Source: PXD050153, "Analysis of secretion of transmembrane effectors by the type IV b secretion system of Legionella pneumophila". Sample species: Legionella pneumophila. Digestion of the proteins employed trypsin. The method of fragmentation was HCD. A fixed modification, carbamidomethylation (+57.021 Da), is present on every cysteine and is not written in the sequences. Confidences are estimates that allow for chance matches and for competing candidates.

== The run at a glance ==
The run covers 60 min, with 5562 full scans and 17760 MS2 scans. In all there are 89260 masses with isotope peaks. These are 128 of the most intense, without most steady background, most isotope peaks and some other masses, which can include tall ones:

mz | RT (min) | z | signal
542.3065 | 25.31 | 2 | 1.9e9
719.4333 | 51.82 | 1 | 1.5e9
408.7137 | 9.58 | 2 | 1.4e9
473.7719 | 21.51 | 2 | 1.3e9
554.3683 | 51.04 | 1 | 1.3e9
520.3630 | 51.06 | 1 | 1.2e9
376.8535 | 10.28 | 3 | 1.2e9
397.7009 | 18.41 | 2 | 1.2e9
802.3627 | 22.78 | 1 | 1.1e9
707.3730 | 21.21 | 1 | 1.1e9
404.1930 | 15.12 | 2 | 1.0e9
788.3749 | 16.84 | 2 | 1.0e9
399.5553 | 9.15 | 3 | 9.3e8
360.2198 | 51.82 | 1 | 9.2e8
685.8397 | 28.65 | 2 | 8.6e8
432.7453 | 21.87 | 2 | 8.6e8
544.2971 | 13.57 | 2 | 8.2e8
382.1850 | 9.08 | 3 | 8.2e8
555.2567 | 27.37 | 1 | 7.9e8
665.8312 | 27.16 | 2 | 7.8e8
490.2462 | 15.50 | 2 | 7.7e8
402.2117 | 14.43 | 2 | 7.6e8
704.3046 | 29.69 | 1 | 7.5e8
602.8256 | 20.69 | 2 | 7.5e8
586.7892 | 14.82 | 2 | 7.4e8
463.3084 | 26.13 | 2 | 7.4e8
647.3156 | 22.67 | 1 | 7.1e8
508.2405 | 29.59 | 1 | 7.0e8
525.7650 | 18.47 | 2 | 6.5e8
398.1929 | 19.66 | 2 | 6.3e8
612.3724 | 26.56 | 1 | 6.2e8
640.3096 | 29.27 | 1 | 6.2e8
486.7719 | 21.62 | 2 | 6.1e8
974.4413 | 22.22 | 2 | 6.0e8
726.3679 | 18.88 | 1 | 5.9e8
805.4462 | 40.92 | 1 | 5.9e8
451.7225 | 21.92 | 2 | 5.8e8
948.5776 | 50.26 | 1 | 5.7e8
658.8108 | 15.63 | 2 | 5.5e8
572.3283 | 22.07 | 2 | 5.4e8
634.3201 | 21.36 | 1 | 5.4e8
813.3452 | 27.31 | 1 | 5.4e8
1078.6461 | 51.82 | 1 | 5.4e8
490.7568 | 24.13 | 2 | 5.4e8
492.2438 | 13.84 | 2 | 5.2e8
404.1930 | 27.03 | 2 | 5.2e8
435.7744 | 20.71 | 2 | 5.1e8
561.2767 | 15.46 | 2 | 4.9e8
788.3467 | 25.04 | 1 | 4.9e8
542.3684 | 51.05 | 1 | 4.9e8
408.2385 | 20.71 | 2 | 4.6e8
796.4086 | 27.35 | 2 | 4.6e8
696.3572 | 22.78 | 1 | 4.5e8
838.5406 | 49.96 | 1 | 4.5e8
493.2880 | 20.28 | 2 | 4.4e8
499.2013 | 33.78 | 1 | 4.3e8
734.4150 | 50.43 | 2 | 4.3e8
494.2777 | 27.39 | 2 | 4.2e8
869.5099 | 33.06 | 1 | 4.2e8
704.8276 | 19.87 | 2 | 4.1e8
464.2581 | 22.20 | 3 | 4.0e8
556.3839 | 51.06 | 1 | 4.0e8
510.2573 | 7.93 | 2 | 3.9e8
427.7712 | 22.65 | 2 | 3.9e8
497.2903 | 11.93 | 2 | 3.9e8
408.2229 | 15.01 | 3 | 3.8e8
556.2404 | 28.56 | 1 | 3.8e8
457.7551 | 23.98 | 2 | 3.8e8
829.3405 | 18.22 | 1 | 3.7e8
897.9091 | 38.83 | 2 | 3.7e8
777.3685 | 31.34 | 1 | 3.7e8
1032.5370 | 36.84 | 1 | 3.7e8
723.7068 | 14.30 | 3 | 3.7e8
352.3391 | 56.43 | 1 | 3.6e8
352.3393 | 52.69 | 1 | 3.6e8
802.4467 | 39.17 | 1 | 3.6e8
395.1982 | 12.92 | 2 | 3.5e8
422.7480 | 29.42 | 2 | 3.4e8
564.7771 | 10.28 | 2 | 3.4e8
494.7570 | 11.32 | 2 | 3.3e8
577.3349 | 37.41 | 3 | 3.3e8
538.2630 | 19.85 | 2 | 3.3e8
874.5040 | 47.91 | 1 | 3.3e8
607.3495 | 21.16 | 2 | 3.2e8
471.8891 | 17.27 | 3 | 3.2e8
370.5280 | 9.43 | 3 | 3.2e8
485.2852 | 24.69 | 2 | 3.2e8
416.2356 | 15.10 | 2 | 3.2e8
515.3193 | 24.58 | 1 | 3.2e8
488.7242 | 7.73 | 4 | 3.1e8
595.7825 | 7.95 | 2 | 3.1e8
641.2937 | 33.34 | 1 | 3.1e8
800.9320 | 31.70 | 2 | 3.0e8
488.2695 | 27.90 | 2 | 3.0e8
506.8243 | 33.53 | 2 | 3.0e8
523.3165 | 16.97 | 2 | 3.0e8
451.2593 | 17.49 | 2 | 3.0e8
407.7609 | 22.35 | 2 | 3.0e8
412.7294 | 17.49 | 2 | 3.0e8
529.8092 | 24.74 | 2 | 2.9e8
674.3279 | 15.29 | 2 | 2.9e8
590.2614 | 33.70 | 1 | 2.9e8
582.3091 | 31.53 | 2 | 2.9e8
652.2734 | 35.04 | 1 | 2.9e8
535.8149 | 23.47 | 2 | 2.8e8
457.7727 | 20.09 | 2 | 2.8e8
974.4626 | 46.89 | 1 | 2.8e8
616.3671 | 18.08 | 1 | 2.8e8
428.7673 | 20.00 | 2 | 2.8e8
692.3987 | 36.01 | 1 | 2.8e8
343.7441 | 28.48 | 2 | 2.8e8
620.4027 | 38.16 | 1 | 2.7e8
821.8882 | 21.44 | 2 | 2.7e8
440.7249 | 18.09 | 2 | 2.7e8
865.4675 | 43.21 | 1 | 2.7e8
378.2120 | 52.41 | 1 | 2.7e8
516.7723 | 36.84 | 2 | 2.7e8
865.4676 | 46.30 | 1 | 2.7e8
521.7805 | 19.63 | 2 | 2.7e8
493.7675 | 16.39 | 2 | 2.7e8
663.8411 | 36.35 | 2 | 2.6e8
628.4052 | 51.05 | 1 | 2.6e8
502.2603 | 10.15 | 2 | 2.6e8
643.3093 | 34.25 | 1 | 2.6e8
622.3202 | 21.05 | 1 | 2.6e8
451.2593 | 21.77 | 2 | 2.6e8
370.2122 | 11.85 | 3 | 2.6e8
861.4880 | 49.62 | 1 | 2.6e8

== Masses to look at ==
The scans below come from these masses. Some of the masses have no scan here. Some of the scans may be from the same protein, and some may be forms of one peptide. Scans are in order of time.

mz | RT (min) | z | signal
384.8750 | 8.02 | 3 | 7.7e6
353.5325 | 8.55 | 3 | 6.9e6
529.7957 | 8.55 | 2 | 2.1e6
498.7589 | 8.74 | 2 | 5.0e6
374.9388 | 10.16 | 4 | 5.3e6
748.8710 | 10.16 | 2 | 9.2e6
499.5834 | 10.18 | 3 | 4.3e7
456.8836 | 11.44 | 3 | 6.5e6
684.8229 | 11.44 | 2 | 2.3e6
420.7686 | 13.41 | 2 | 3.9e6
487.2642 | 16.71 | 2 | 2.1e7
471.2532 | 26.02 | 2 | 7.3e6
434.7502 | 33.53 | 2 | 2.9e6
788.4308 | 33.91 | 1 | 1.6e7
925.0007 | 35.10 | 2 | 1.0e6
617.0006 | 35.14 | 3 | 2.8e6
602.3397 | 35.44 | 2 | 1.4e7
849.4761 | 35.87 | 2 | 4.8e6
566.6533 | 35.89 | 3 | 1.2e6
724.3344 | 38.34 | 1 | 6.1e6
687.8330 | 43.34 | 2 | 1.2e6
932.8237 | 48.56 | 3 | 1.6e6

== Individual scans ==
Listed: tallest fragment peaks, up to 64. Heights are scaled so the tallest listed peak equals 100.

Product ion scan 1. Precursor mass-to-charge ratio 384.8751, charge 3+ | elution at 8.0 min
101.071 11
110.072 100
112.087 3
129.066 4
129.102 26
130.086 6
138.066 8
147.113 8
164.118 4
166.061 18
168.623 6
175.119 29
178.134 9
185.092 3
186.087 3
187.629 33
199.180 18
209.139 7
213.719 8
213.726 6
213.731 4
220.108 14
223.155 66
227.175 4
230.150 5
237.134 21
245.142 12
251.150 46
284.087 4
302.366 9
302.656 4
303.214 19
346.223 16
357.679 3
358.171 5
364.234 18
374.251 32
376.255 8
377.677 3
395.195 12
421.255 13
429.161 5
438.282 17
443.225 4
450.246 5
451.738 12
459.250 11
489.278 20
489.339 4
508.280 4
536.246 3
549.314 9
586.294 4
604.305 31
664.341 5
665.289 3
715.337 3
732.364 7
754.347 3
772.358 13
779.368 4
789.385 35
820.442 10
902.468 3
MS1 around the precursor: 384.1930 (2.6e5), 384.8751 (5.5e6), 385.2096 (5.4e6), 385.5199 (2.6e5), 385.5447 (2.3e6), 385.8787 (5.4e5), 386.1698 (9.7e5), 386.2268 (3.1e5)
Match: HIIGQDDAKR
Confidence in the match: confident
What each peak is:
ion	m/z
Q immonium	101.071
H immonium	110.072
R-NH3 immonium	112.087
y1	175.119
internal GQ	186.087
y3++	187.629
internal II-CO	199.180
a2	223.155
internal II	227.175
y4++	245.142
b2	251.150
y5++	302.656
y2	303.214
b3-H2O	346.223
y6-H2O++	357.679
y6-NH3++	358.171
b3	364.234
y3	374.251
y7++	395.195
b4	421.255
y8-NH3++	443.225
y8++	451.738
y4	489.278
y9++	508.280
b5	549.314
y5-H2O	586.294
y5	604.305
b6	664.341
y6-NH3	715.337
y6	732.364
y7-NH3	772.358
b7	779.368
y7	789.385
y8	902.468

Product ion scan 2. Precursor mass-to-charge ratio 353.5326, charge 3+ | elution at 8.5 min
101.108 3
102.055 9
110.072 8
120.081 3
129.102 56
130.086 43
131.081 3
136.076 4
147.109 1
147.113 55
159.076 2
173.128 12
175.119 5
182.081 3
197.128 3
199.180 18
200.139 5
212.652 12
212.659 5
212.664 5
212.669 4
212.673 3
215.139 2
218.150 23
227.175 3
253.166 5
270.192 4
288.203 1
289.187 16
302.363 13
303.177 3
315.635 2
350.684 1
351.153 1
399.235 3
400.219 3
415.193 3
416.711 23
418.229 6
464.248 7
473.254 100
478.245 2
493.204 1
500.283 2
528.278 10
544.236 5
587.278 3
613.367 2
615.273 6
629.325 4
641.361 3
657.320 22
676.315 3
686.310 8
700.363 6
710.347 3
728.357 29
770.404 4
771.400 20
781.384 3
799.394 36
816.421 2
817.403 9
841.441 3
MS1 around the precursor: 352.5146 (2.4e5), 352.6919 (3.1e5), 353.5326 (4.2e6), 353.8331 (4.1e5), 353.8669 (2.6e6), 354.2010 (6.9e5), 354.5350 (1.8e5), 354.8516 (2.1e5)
Match: ILREEEAAK
Confidence in the match: confident
What each peak is:
ion	m/z
K immonium	101.108
E immonium	102.055
y1-H2O	129.102
y1-NH3	130.086
y1	147.113
a2	199.180
y2-H2O	200.139
y2	218.150
b2	227.175
internal LR	270.192
y3	289.187
internal LRE	399.235
y4-H2O	400.219
internal REE	415.193
y7++	416.711
y4	418.229
y8-H2O++	464.248
y8++	473.254
internal LREE	528.278
internal REEE	544.236
a5	613.367
b5	641.361
y6	676.315
b6	770.404
b7	841.441

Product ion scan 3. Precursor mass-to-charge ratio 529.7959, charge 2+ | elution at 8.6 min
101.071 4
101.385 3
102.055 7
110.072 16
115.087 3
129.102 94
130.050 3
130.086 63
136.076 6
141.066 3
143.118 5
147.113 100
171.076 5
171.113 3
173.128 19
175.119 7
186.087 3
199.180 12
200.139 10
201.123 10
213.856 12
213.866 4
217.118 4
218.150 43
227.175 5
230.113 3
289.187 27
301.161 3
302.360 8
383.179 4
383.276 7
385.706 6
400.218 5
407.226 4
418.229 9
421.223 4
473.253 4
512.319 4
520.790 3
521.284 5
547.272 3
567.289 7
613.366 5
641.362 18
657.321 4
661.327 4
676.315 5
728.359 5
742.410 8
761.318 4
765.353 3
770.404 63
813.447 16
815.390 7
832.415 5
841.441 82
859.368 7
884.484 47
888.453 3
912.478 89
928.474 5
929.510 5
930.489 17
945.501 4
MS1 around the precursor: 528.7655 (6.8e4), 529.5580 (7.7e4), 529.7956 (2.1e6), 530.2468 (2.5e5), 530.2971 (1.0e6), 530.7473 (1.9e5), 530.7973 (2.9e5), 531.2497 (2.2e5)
The same neutral mass as scan 2, at another charge and at about the same time. Recurring here: that scan's b6, b7, y1, y2, y3, y4, y6 and y8++.
Match: ILREEEAAK
Confidence in the match: confident
What each peak is:
ion	m/z
E immonium	102.055
y1-H2O	129.102
y1-NH3	130.086
y1	147.113
a2	199.180
y2-H2O	200.139
y2-NH3	201.123
y2	218.150
b2	227.175
y3	289.187
b3	383.276
b6++	385.706
y4-H2O	400.218
y4	418.229
b7++	421.223
y8++	473.253
b4	512.319
precursor-H2O++	520.790
precursor-NH3++	521.284
y5	547.272
a5	613.366
b5	641.362
y6	676.315
a6	742.410
b6	770.404
a7	813.447
y7-NH3	815.390
y7	832.415
b7	841.441
a8	884.484
b8	912.478
y8-NH3	928.474
y8	945.501

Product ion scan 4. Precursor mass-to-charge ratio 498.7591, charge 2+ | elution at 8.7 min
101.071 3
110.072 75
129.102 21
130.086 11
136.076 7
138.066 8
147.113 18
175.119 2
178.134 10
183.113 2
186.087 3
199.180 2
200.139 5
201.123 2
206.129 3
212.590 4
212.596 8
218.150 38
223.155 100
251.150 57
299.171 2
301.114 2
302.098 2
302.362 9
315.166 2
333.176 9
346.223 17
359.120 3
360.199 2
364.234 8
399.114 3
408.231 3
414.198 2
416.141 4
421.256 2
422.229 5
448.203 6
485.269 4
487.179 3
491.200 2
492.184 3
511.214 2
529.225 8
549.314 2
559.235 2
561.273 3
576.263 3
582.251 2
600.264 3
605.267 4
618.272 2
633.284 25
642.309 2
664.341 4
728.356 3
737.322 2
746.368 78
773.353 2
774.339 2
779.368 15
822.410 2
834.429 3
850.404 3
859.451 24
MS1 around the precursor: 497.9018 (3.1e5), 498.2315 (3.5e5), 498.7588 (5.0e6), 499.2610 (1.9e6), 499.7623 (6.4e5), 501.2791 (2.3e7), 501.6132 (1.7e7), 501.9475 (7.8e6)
Compared with scan 1, this peptide measures about 156.10 Da lighter. Shared peaks include that scan's b2, b3, b4, b5, b6 and b7. Moved by the same mass: that scan's y2 to 147.113 (y1 here), y3 to 218.150 (y2 here), y4 to 333.176 (y3 here), y5 to 448.203 (y4 here), y6 to 576.263 (y5 here).
Match: HIIGQDDAK
Confidence in the match: confident
What each peak is:
ion	m/z
Q immonium	101.071
H immonium	110.072
y1-H2O	129.102
y1-NH3	130.086
y1	147.113
internal GQ	186.087
y2-H2O	200.139
y2-NH3	201.123
y2	218.150
a2	223.155
b2	251.150
internal IGQ	299.171
internal GQD	301.114
internal DDA	302.098
y3-H2O	315.166
y3	333.176
b3-H2O	346.223
internal QDD	359.120
b3	364.234
internal IGQD	414.198
internal GQDD	416.141
b4	421.256
y4	448.203
b5	549.314
y5-NH3	559.235
y5	576.263
y6	633.284
b6	664.341
y7-H2O	728.356
y7	746.368
b7	779.368
a8	822.410
b8	850.404
y8	859.451

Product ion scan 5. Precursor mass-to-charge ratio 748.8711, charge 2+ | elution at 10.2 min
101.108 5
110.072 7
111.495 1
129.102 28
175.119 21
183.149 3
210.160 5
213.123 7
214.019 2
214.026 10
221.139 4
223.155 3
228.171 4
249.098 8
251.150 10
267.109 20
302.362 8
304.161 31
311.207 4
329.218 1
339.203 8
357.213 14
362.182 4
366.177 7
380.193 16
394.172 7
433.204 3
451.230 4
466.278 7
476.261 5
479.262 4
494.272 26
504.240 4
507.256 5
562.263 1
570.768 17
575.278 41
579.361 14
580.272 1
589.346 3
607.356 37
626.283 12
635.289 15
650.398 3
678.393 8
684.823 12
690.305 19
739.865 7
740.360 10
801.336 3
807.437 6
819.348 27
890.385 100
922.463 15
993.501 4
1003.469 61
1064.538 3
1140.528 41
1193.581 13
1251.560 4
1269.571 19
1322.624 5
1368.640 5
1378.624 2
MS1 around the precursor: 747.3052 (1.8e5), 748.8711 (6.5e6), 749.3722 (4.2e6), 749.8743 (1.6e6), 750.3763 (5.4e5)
Match: KVEHLAEDAAEER
Confidence in the match: confident
What each peak is:
ion	m/z
a1	101.108
H immonium	110.072
y1	175.119
b2-H2O	210.160
internal HL-CO	223.155
b2	228.171
internal EH-H2O	249.098
internal HL	251.150
internal EH	267.109
y2	304.161
a3	329.218
b3-H2O	339.203
b3	357.213
internal EHL-H2O	362.182
internal VEH	366.177
internal EHL	380.193
y3	433.204
internal EHLA	451.230
a4	466.278
b4-H2O	476.261
internal VEHL	479.262
b4	494.272
y4	504.240
y10++	570.768
y5	575.278
a5	579.361
b5-H2O	589.346
b5	607.356
y11-H2O++	626.283
y11++	635.289
a6	650.398
b6	678.393
y12++	684.823
y6	690.305
precursor-H2O++	739.865
precursor-NH3++	740.360
y7-H2O	801.336
b7	807.437
y7	819.348
y8	890.385
b8	922.463
b9	993.501
y9	1003.469
b10	1064.538
y10	1140.528
b11	1193.581
y11-H2O	1251.560
y11	1269.571
b12	1322.624
y12	1368.640

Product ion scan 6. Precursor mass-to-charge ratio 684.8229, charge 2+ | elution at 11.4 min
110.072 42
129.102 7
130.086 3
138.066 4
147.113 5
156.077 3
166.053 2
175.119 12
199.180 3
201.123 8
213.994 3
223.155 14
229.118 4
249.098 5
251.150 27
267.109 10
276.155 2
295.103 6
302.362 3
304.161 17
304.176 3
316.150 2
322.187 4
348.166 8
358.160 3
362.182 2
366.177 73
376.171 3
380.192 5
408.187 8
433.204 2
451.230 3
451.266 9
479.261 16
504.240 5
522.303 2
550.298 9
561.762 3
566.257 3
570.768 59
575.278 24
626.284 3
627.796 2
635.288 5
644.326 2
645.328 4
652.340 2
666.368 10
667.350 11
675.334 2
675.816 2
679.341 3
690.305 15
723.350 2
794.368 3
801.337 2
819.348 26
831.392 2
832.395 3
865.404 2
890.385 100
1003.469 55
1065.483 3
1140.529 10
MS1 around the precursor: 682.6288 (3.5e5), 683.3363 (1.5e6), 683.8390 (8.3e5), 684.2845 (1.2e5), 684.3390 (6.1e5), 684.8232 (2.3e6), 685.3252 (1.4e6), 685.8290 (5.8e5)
Relative to scan 5, this peptide measures about 128.10 Da lighter. Shared peaks include scan 5's y5, y6, y7, y8, y9, y10, y10++ and y11++. Shifted by that mass: scan 5's b3 to 229.118 (b2 here), b4 to 366.177 (b3 here), b5 to 479.261 (b4 here), b6 to 550.298 (b5 here), b7 to 679.341 (b6 here).
Match: VEHLAEDAAEER
Confidence in the match: confident
What each peak is:
ion	m/z
H immonium	110.072
y1	175.119
a2	201.123
internal HL-CO	223.155
b2	229.118
internal EH-H2O	249.098
internal HL	251.150
internal EH	267.109
y2	304.161
internal HLA	322.187
b3-H2O	348.166
internal EHL-H2O	362.182
b3	366.177
internal EHL	380.192
y3	433.204
internal EHLA	451.230
a4	451.266
b4	479.261
y4	504.240
a5	522.303
b5	550.298
y10-H2O++	561.762
y10++	570.768
y5	575.278
y11-H2O++	626.284
y11++	635.288
precursor-H2O++	675.816
b6	679.341
y6	690.305
b7	794.368
y7-H2O	801.337
y7	819.348
b8	865.404
y8	890.385
y9	1003.469
b10	1065.483
y10	1140.529

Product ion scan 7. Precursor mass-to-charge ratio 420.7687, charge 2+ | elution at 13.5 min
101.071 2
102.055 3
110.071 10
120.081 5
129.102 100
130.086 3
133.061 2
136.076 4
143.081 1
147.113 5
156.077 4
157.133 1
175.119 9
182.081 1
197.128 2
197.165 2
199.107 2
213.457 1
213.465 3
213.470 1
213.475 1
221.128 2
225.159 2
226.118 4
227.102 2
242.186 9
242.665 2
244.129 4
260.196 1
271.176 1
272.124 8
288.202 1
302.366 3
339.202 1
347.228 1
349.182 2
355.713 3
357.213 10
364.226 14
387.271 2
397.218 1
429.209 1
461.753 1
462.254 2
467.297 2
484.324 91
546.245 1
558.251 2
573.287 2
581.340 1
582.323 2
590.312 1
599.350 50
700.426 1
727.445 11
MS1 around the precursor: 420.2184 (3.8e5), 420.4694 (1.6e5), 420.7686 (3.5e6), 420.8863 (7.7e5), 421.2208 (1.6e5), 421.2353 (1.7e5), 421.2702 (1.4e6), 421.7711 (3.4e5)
Match: IKDPVLR
Confidence in the match: confident
What each peak is:
ion	m/z
y1	175.119
internal PV	197.128
b2-NH3	225.159
b2	242.186
y4++	242.665
y2-NH3	271.176
y2	288.202
b3-H2O	339.202
y6-NH3++	355.713
b3	357.213
y6++	364.226
y3	387.271
y4-NH3	467.297
y4	484.324
y5-H2O	581.340
y5-NH3	582.323
y5	599.350
y6	727.445
Looks chimeric with: KDNAELQDSLK, charge 3, m/z 420.89; its peaks: y1 147.113, b2 244.129, y2 260.196, y3 347.228, b4 429.209, y4 462.254, b5 558.251, y5 590.312

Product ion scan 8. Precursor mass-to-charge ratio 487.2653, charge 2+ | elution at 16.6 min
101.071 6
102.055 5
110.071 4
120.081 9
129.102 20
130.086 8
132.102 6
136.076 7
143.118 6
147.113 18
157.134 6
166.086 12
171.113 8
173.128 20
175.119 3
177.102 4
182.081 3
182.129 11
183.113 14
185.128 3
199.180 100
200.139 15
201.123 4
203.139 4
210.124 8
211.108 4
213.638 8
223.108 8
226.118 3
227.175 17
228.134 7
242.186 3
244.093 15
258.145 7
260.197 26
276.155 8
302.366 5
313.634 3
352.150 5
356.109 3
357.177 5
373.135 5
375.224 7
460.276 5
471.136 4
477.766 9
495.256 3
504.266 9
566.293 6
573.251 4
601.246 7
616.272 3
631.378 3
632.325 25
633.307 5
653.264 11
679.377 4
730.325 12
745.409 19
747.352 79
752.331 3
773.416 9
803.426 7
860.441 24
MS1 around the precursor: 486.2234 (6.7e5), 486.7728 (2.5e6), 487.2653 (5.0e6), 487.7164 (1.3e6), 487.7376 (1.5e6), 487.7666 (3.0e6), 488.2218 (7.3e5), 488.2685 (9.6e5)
Match: LINEEDIK
Confidence in the match: possible
Runners-up: LINEEDLK [possible]
These differ only by I and L, which have the same mass.
What each peak is for the first candidate:
ion	m/z
E immonium	102.055
y1-H2O	129.102
y1-NH3	130.086
y1	147.113
a2	199.180
internal IN-CO	200.139
b2	227.175
internal IN	228.134
y2-H2O	242.186
internal NE	244.093
y2	260.197
internal INE	357.177
internal NEE	373.135
y3	375.224
y4	504.266
y5	633.307
y6-NH3	730.325
y6	747.352
y7	860.441

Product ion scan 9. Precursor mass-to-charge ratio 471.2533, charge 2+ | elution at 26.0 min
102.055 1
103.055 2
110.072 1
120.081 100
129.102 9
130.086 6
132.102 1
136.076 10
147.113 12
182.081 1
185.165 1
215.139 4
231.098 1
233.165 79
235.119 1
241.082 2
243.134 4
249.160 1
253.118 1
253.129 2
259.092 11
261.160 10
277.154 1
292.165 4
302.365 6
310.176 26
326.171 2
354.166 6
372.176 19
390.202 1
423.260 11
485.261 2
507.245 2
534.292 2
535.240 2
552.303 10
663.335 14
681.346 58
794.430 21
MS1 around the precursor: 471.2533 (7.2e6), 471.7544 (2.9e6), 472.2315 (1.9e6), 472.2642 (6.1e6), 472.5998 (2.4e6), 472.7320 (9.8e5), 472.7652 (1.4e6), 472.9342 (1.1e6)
Match: FIEELYK
Confidence in the match: confident
What each peak is:
ion	m/z
E immonium	102.055
F immonium	120.081
y1-H2O	129.102
y1-NH3	130.086
Y immonium	136.076
y1	147.113
internal IE-CO	215.139
internal EE-CO	231.098
a2	233.165
internal EE-H2O	241.082
internal IE	243.134
internal LY-CO	249.160
internal EE	259.092
b2	261.160
internal LY	277.154
y2-H2O	292.165
y2	310.176
internal IEE-H2O	354.166
internal IEE	372.176
b3	390.202
y3	423.260
internal IEEL	485.261
y4-H2O	534.292
internal EELY	535.240
y4	552.303
y5-H2O	663.335
y5	681.346
y6	794.430

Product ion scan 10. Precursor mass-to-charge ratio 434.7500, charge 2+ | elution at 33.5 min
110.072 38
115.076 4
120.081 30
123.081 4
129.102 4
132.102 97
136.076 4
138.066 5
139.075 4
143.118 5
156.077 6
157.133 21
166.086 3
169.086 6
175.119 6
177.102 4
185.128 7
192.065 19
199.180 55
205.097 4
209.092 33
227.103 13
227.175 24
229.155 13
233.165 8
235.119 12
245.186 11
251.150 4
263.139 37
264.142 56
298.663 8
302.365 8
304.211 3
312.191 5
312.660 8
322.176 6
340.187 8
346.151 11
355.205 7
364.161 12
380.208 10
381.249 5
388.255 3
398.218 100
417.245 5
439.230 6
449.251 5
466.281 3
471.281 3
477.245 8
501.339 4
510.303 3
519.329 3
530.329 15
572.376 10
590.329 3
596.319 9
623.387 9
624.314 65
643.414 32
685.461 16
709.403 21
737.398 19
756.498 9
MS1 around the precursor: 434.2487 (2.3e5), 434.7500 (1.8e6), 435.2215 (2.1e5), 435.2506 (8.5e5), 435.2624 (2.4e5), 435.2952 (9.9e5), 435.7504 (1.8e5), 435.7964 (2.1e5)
Match: FLHPEIL
Confidence in the match: possible
What each peak is:
ion	m/z
H immonium	110.072
F immonium	120.081
y1	132.102
internal PE-H2O	209.092
internal PE	227.103
y2-H2O	227.175
a2	233.165
internal HP	235.119
y2	245.186
internal LH	251.150
b5++	312.660
internal PEI-H2O	322.176
internal PEI	340.187
internal HPE-H2O	346.151
internal HPE	364.161
b3-H2O	380.208
b3	398.218
y4	471.281
internal LHPE	477.245
y5-H2O	590.329
a5	596.319
b5	624.314
a6	709.403
b6	737.398

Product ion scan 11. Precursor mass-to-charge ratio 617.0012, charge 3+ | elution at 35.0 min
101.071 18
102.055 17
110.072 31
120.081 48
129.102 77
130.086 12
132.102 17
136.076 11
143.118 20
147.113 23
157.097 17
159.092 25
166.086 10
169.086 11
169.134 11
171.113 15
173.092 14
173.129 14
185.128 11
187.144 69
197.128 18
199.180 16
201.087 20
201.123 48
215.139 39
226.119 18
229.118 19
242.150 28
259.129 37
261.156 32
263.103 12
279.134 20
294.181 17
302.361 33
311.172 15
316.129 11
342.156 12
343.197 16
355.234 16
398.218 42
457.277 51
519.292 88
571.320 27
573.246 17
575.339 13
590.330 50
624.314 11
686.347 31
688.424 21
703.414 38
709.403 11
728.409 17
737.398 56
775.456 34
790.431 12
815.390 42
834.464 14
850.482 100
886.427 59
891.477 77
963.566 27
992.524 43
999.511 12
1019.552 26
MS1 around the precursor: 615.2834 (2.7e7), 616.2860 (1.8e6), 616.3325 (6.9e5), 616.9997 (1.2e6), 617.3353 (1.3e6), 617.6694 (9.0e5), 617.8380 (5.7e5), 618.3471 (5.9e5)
Match: FLHPEILIAEDNPVNK
Confidence in the match: confident
What each peak is:
ion	m/z
E immonium	102.055
H immonium	110.072
F immonium	120.081
y1-H2O	129.102
y1-NH3	130.086
y1	147.113
internal NPV	311.172
y3-NH3	343.197
b3	398.218
y4	457.277
y5	571.320
b5	624.314
y6	686.347
a6	709.403
b6	737.398
y7	815.390
b7	850.482
y8	886.427
b8	963.566
y9	999.511

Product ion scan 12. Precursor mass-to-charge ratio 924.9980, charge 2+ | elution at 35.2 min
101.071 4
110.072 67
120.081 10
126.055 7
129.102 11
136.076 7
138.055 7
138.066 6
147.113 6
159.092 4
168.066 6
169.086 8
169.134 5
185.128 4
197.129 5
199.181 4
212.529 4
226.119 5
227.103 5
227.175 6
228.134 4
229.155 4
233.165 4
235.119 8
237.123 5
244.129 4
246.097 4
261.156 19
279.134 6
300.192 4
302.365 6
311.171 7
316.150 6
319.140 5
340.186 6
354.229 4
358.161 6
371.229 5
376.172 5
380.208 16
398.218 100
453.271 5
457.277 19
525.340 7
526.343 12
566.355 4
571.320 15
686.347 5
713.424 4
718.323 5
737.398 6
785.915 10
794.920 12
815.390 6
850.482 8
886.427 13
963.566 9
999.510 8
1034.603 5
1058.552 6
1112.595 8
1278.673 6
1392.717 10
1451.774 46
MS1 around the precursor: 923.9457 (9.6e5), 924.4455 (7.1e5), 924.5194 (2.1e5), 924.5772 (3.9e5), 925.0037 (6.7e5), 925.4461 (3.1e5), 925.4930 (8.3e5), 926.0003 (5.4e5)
Same neutral mass as scan 11, in a different charge state and at about the same time. Shared peaks include scan 11's b8, y1, y4, y5, y6, y7, y8 and y9.
Match: FLHPEILIAEDNPVNK
Confidence in the match: confident
What each peak is:
ion	m/z
H immonium	110.072
F immonium	120.081
y1-H2O	129.102
y1	147.113
internal PV-CO	169.134
internal IA	185.128
internal PV	197.129
internal IL-CO	199.181
internal PE	227.103
internal IL	227.175
a2	233.165
internal HP	235.119
y2-NH3	244.129
internal NPV	311.171
internal PEI	340.186
b3-H2O	380.208
b3	398.218
internal PEIL	453.271
y4	457.277
internal PEILI	566.355
y5	571.320
y6	686.347
b6	737.398
b14-H2O++	785.915
b14++	794.920
y7	815.390
b7	850.482
y8	886.427
b8	963.566
y9	999.510
b9	1034.603
y10	1112.595
b11	1278.673
b12	1392.717
y13	1451.774

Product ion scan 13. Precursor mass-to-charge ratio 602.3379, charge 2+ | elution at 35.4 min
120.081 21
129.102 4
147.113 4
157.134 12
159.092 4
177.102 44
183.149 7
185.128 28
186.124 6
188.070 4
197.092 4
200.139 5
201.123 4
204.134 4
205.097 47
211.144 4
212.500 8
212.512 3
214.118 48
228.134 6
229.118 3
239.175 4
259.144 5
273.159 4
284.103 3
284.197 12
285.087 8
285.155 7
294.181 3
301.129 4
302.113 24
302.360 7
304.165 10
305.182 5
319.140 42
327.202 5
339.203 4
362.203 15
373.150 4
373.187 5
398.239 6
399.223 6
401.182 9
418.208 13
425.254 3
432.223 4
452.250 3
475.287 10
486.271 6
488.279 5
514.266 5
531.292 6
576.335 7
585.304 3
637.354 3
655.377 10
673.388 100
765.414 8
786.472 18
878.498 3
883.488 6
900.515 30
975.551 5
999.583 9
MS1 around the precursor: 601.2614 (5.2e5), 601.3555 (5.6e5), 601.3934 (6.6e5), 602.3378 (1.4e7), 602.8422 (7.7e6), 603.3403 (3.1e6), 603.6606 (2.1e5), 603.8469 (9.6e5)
Match: LDPLQLDYVK
Confidence in the match: possible
What each peak is:
ion	m/z
y1-H2O	129.102
y1	147.113
a2	201.123
b2	229.118
y8++	488.279
y5	637.354
y6	765.414
y7	878.498
y8	975.551

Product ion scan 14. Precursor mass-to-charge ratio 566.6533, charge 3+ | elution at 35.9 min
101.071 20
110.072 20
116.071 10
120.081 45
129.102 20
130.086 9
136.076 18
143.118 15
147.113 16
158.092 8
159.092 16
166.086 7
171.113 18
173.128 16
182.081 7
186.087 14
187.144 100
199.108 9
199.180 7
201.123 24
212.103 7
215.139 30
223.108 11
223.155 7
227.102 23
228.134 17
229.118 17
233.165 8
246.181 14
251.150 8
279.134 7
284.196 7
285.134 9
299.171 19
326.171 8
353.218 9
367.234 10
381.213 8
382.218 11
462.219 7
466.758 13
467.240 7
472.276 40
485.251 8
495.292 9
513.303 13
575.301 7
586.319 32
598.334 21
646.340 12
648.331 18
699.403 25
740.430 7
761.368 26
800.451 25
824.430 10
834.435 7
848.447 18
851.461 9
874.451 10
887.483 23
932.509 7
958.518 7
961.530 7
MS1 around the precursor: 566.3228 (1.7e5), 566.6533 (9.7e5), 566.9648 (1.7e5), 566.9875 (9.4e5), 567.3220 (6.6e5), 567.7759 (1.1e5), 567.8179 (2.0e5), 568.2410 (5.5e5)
Match: TLQGLINASTINPEVK
Confidence in the match: confident
What each peak is:
ion	m/z
Q immonium	101.071
y1-H2O	129.102
y1-NH3	130.086
y1	147.113
a2	187.144
b2	215.139
y2	246.181
internal GLI	284.196
internal LQG	299.171
b3-NH3	326.171
y4	472.276
b5-H2O	495.292
b5	513.303
y5	586.319
y6	699.403
b7	740.430
y7	800.451
y8	887.483
y9	958.518

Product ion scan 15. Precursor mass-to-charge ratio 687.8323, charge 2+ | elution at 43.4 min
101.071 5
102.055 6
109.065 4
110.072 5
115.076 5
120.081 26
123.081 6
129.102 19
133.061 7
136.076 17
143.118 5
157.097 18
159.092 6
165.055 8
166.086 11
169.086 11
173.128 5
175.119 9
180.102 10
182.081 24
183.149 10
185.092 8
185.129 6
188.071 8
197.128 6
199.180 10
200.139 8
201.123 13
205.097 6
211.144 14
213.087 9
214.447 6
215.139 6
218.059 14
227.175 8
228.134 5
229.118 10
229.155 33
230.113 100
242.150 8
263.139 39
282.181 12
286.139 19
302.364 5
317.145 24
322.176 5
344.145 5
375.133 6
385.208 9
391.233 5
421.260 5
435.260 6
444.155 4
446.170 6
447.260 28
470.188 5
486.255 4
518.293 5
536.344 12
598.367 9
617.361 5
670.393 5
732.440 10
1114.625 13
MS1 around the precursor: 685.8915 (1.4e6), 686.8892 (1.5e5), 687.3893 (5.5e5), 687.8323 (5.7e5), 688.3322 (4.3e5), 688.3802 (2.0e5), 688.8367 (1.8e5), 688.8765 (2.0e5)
Match: GCIDEVLSLASPN
Confidence in the match: likely
What each peak is:
ion	m/z
E immonium	102.055
y1	133.061
y2-NH3	213.087
b2	218.059
y2	230.113
y3	317.145
internal DEV	344.145
b4	446.170

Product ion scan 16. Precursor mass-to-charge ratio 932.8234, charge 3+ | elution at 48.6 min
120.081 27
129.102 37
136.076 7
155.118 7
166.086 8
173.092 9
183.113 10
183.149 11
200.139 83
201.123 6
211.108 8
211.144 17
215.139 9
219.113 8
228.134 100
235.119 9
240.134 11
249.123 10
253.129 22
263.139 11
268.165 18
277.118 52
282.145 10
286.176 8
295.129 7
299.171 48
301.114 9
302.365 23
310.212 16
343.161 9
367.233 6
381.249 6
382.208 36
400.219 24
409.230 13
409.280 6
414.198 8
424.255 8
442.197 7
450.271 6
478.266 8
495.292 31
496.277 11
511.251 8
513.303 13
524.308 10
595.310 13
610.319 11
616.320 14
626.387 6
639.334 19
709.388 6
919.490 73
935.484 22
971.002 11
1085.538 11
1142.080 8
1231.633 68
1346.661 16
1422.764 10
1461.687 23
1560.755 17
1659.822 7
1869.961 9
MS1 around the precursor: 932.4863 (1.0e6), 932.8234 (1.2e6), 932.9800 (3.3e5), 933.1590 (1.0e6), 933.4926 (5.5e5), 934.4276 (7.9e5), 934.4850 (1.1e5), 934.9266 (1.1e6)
Match: QVLSCKESVLSSIQQSLAQSEFKAK with an M+1 precursor
Confidence in the match: unlikely
Runners-up: QVLSCKESVLSSIQ(+0.98)QSLAQSEFKAK [unlikely]; QVLSCKESVLSSIQQSLAQ(+0.98)SEFKAK [unlikely]; QVLSCKESVLSSIQQ(+0.98)SLAQSEFKAK [unlikely]
The 1 Da shift has two readings: isotope or deamidation.
What each peak is for the first candidate:
ion	m/z
F immonium	120.081
y1-H2O	129.102
a2	200.139
y2-NH3	201.123
b2-NH3	211.108
b2	228.134
internal QSLA	400.219
y11-NH3++	610.319
b11++	616.320
y6	709.388
b17-H2O++	935.484
b18-H2O++	971.002
b11	1231.633
b17-H2O	1869.961

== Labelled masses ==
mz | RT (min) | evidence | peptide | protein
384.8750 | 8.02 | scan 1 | HIIGQDDAKR | hslU
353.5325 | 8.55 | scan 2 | ILREEEAAK | hslU
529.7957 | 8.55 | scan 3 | ILREEEAAK | hslU
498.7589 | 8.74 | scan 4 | HIIGQDDAK | hslU
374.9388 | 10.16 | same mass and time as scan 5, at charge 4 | KVEHLAEDAAEER | hslU
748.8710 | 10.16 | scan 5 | KVEHLAEDAAEER | hslU
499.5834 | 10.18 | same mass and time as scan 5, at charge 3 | KVEHLAEDAAEER | hslU
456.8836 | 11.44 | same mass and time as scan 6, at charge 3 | VEHLAEDAAEER | hslU
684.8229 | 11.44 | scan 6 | VEHLAEDAAEER | hslU
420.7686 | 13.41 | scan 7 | IKDPVLR | hslU
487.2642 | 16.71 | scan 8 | LINEEDIK (I or L uncertain) | hslU
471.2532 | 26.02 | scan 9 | FIEELYK | histidine kinase (A0AAN5PJA9)
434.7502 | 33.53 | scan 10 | FLHPEIL (uncertain) | histidine kinase (A0AAN5PJA9), if the peptide is right
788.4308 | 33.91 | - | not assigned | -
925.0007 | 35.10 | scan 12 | FLHPEILIAEDNPVNK | histidine kinase (A0AAN5PJA9)
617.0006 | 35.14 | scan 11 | FLHPEILIAEDNPVNK | histidine kinase (A0AAN5PJA9)
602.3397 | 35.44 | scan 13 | LDPLQLDYVK (uncertain) | histidine kinase (A0AAN5PJA9), if the peptide is right
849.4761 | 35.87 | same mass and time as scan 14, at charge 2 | TLQGLINASTINPEVK | histidine kinase (A0AAN5PJA9)
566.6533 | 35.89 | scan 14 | TLQGLINASTINPEVK | histidine kinase (A0AAN5PJA9)
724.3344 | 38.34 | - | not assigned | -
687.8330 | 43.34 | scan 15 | GCIDEVLSLASPN (uncertain) | histidine kinase (A0AAN5PJA9), if the peptide is right
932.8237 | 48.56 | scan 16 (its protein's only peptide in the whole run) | QVLSCKESVLSSIQQSLAQSEFKAK with an M+1 precursor (only a guess) | sidH, if the peptide is right (rests on one peptide)

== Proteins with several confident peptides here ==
- Scans 1, 2, 3, 4, 5, 6, 7 and 8: 7 peptides of ATP-dependent protease ATPase subunit HslU (hslU, Q5ZXU0). These scans cover residues 15-24, 39-45, 118-130 and 221-237 of its 441 residues.
- Scans 9, 11, 12 and 14: 3 peptides of histidine kinase (JBJ86_07375, A0AAN5PJA9). These scans cover residues 68-83, 673-688 and 824-830 of its 910 residues. Scans 10, 13 and 15 may belong here too.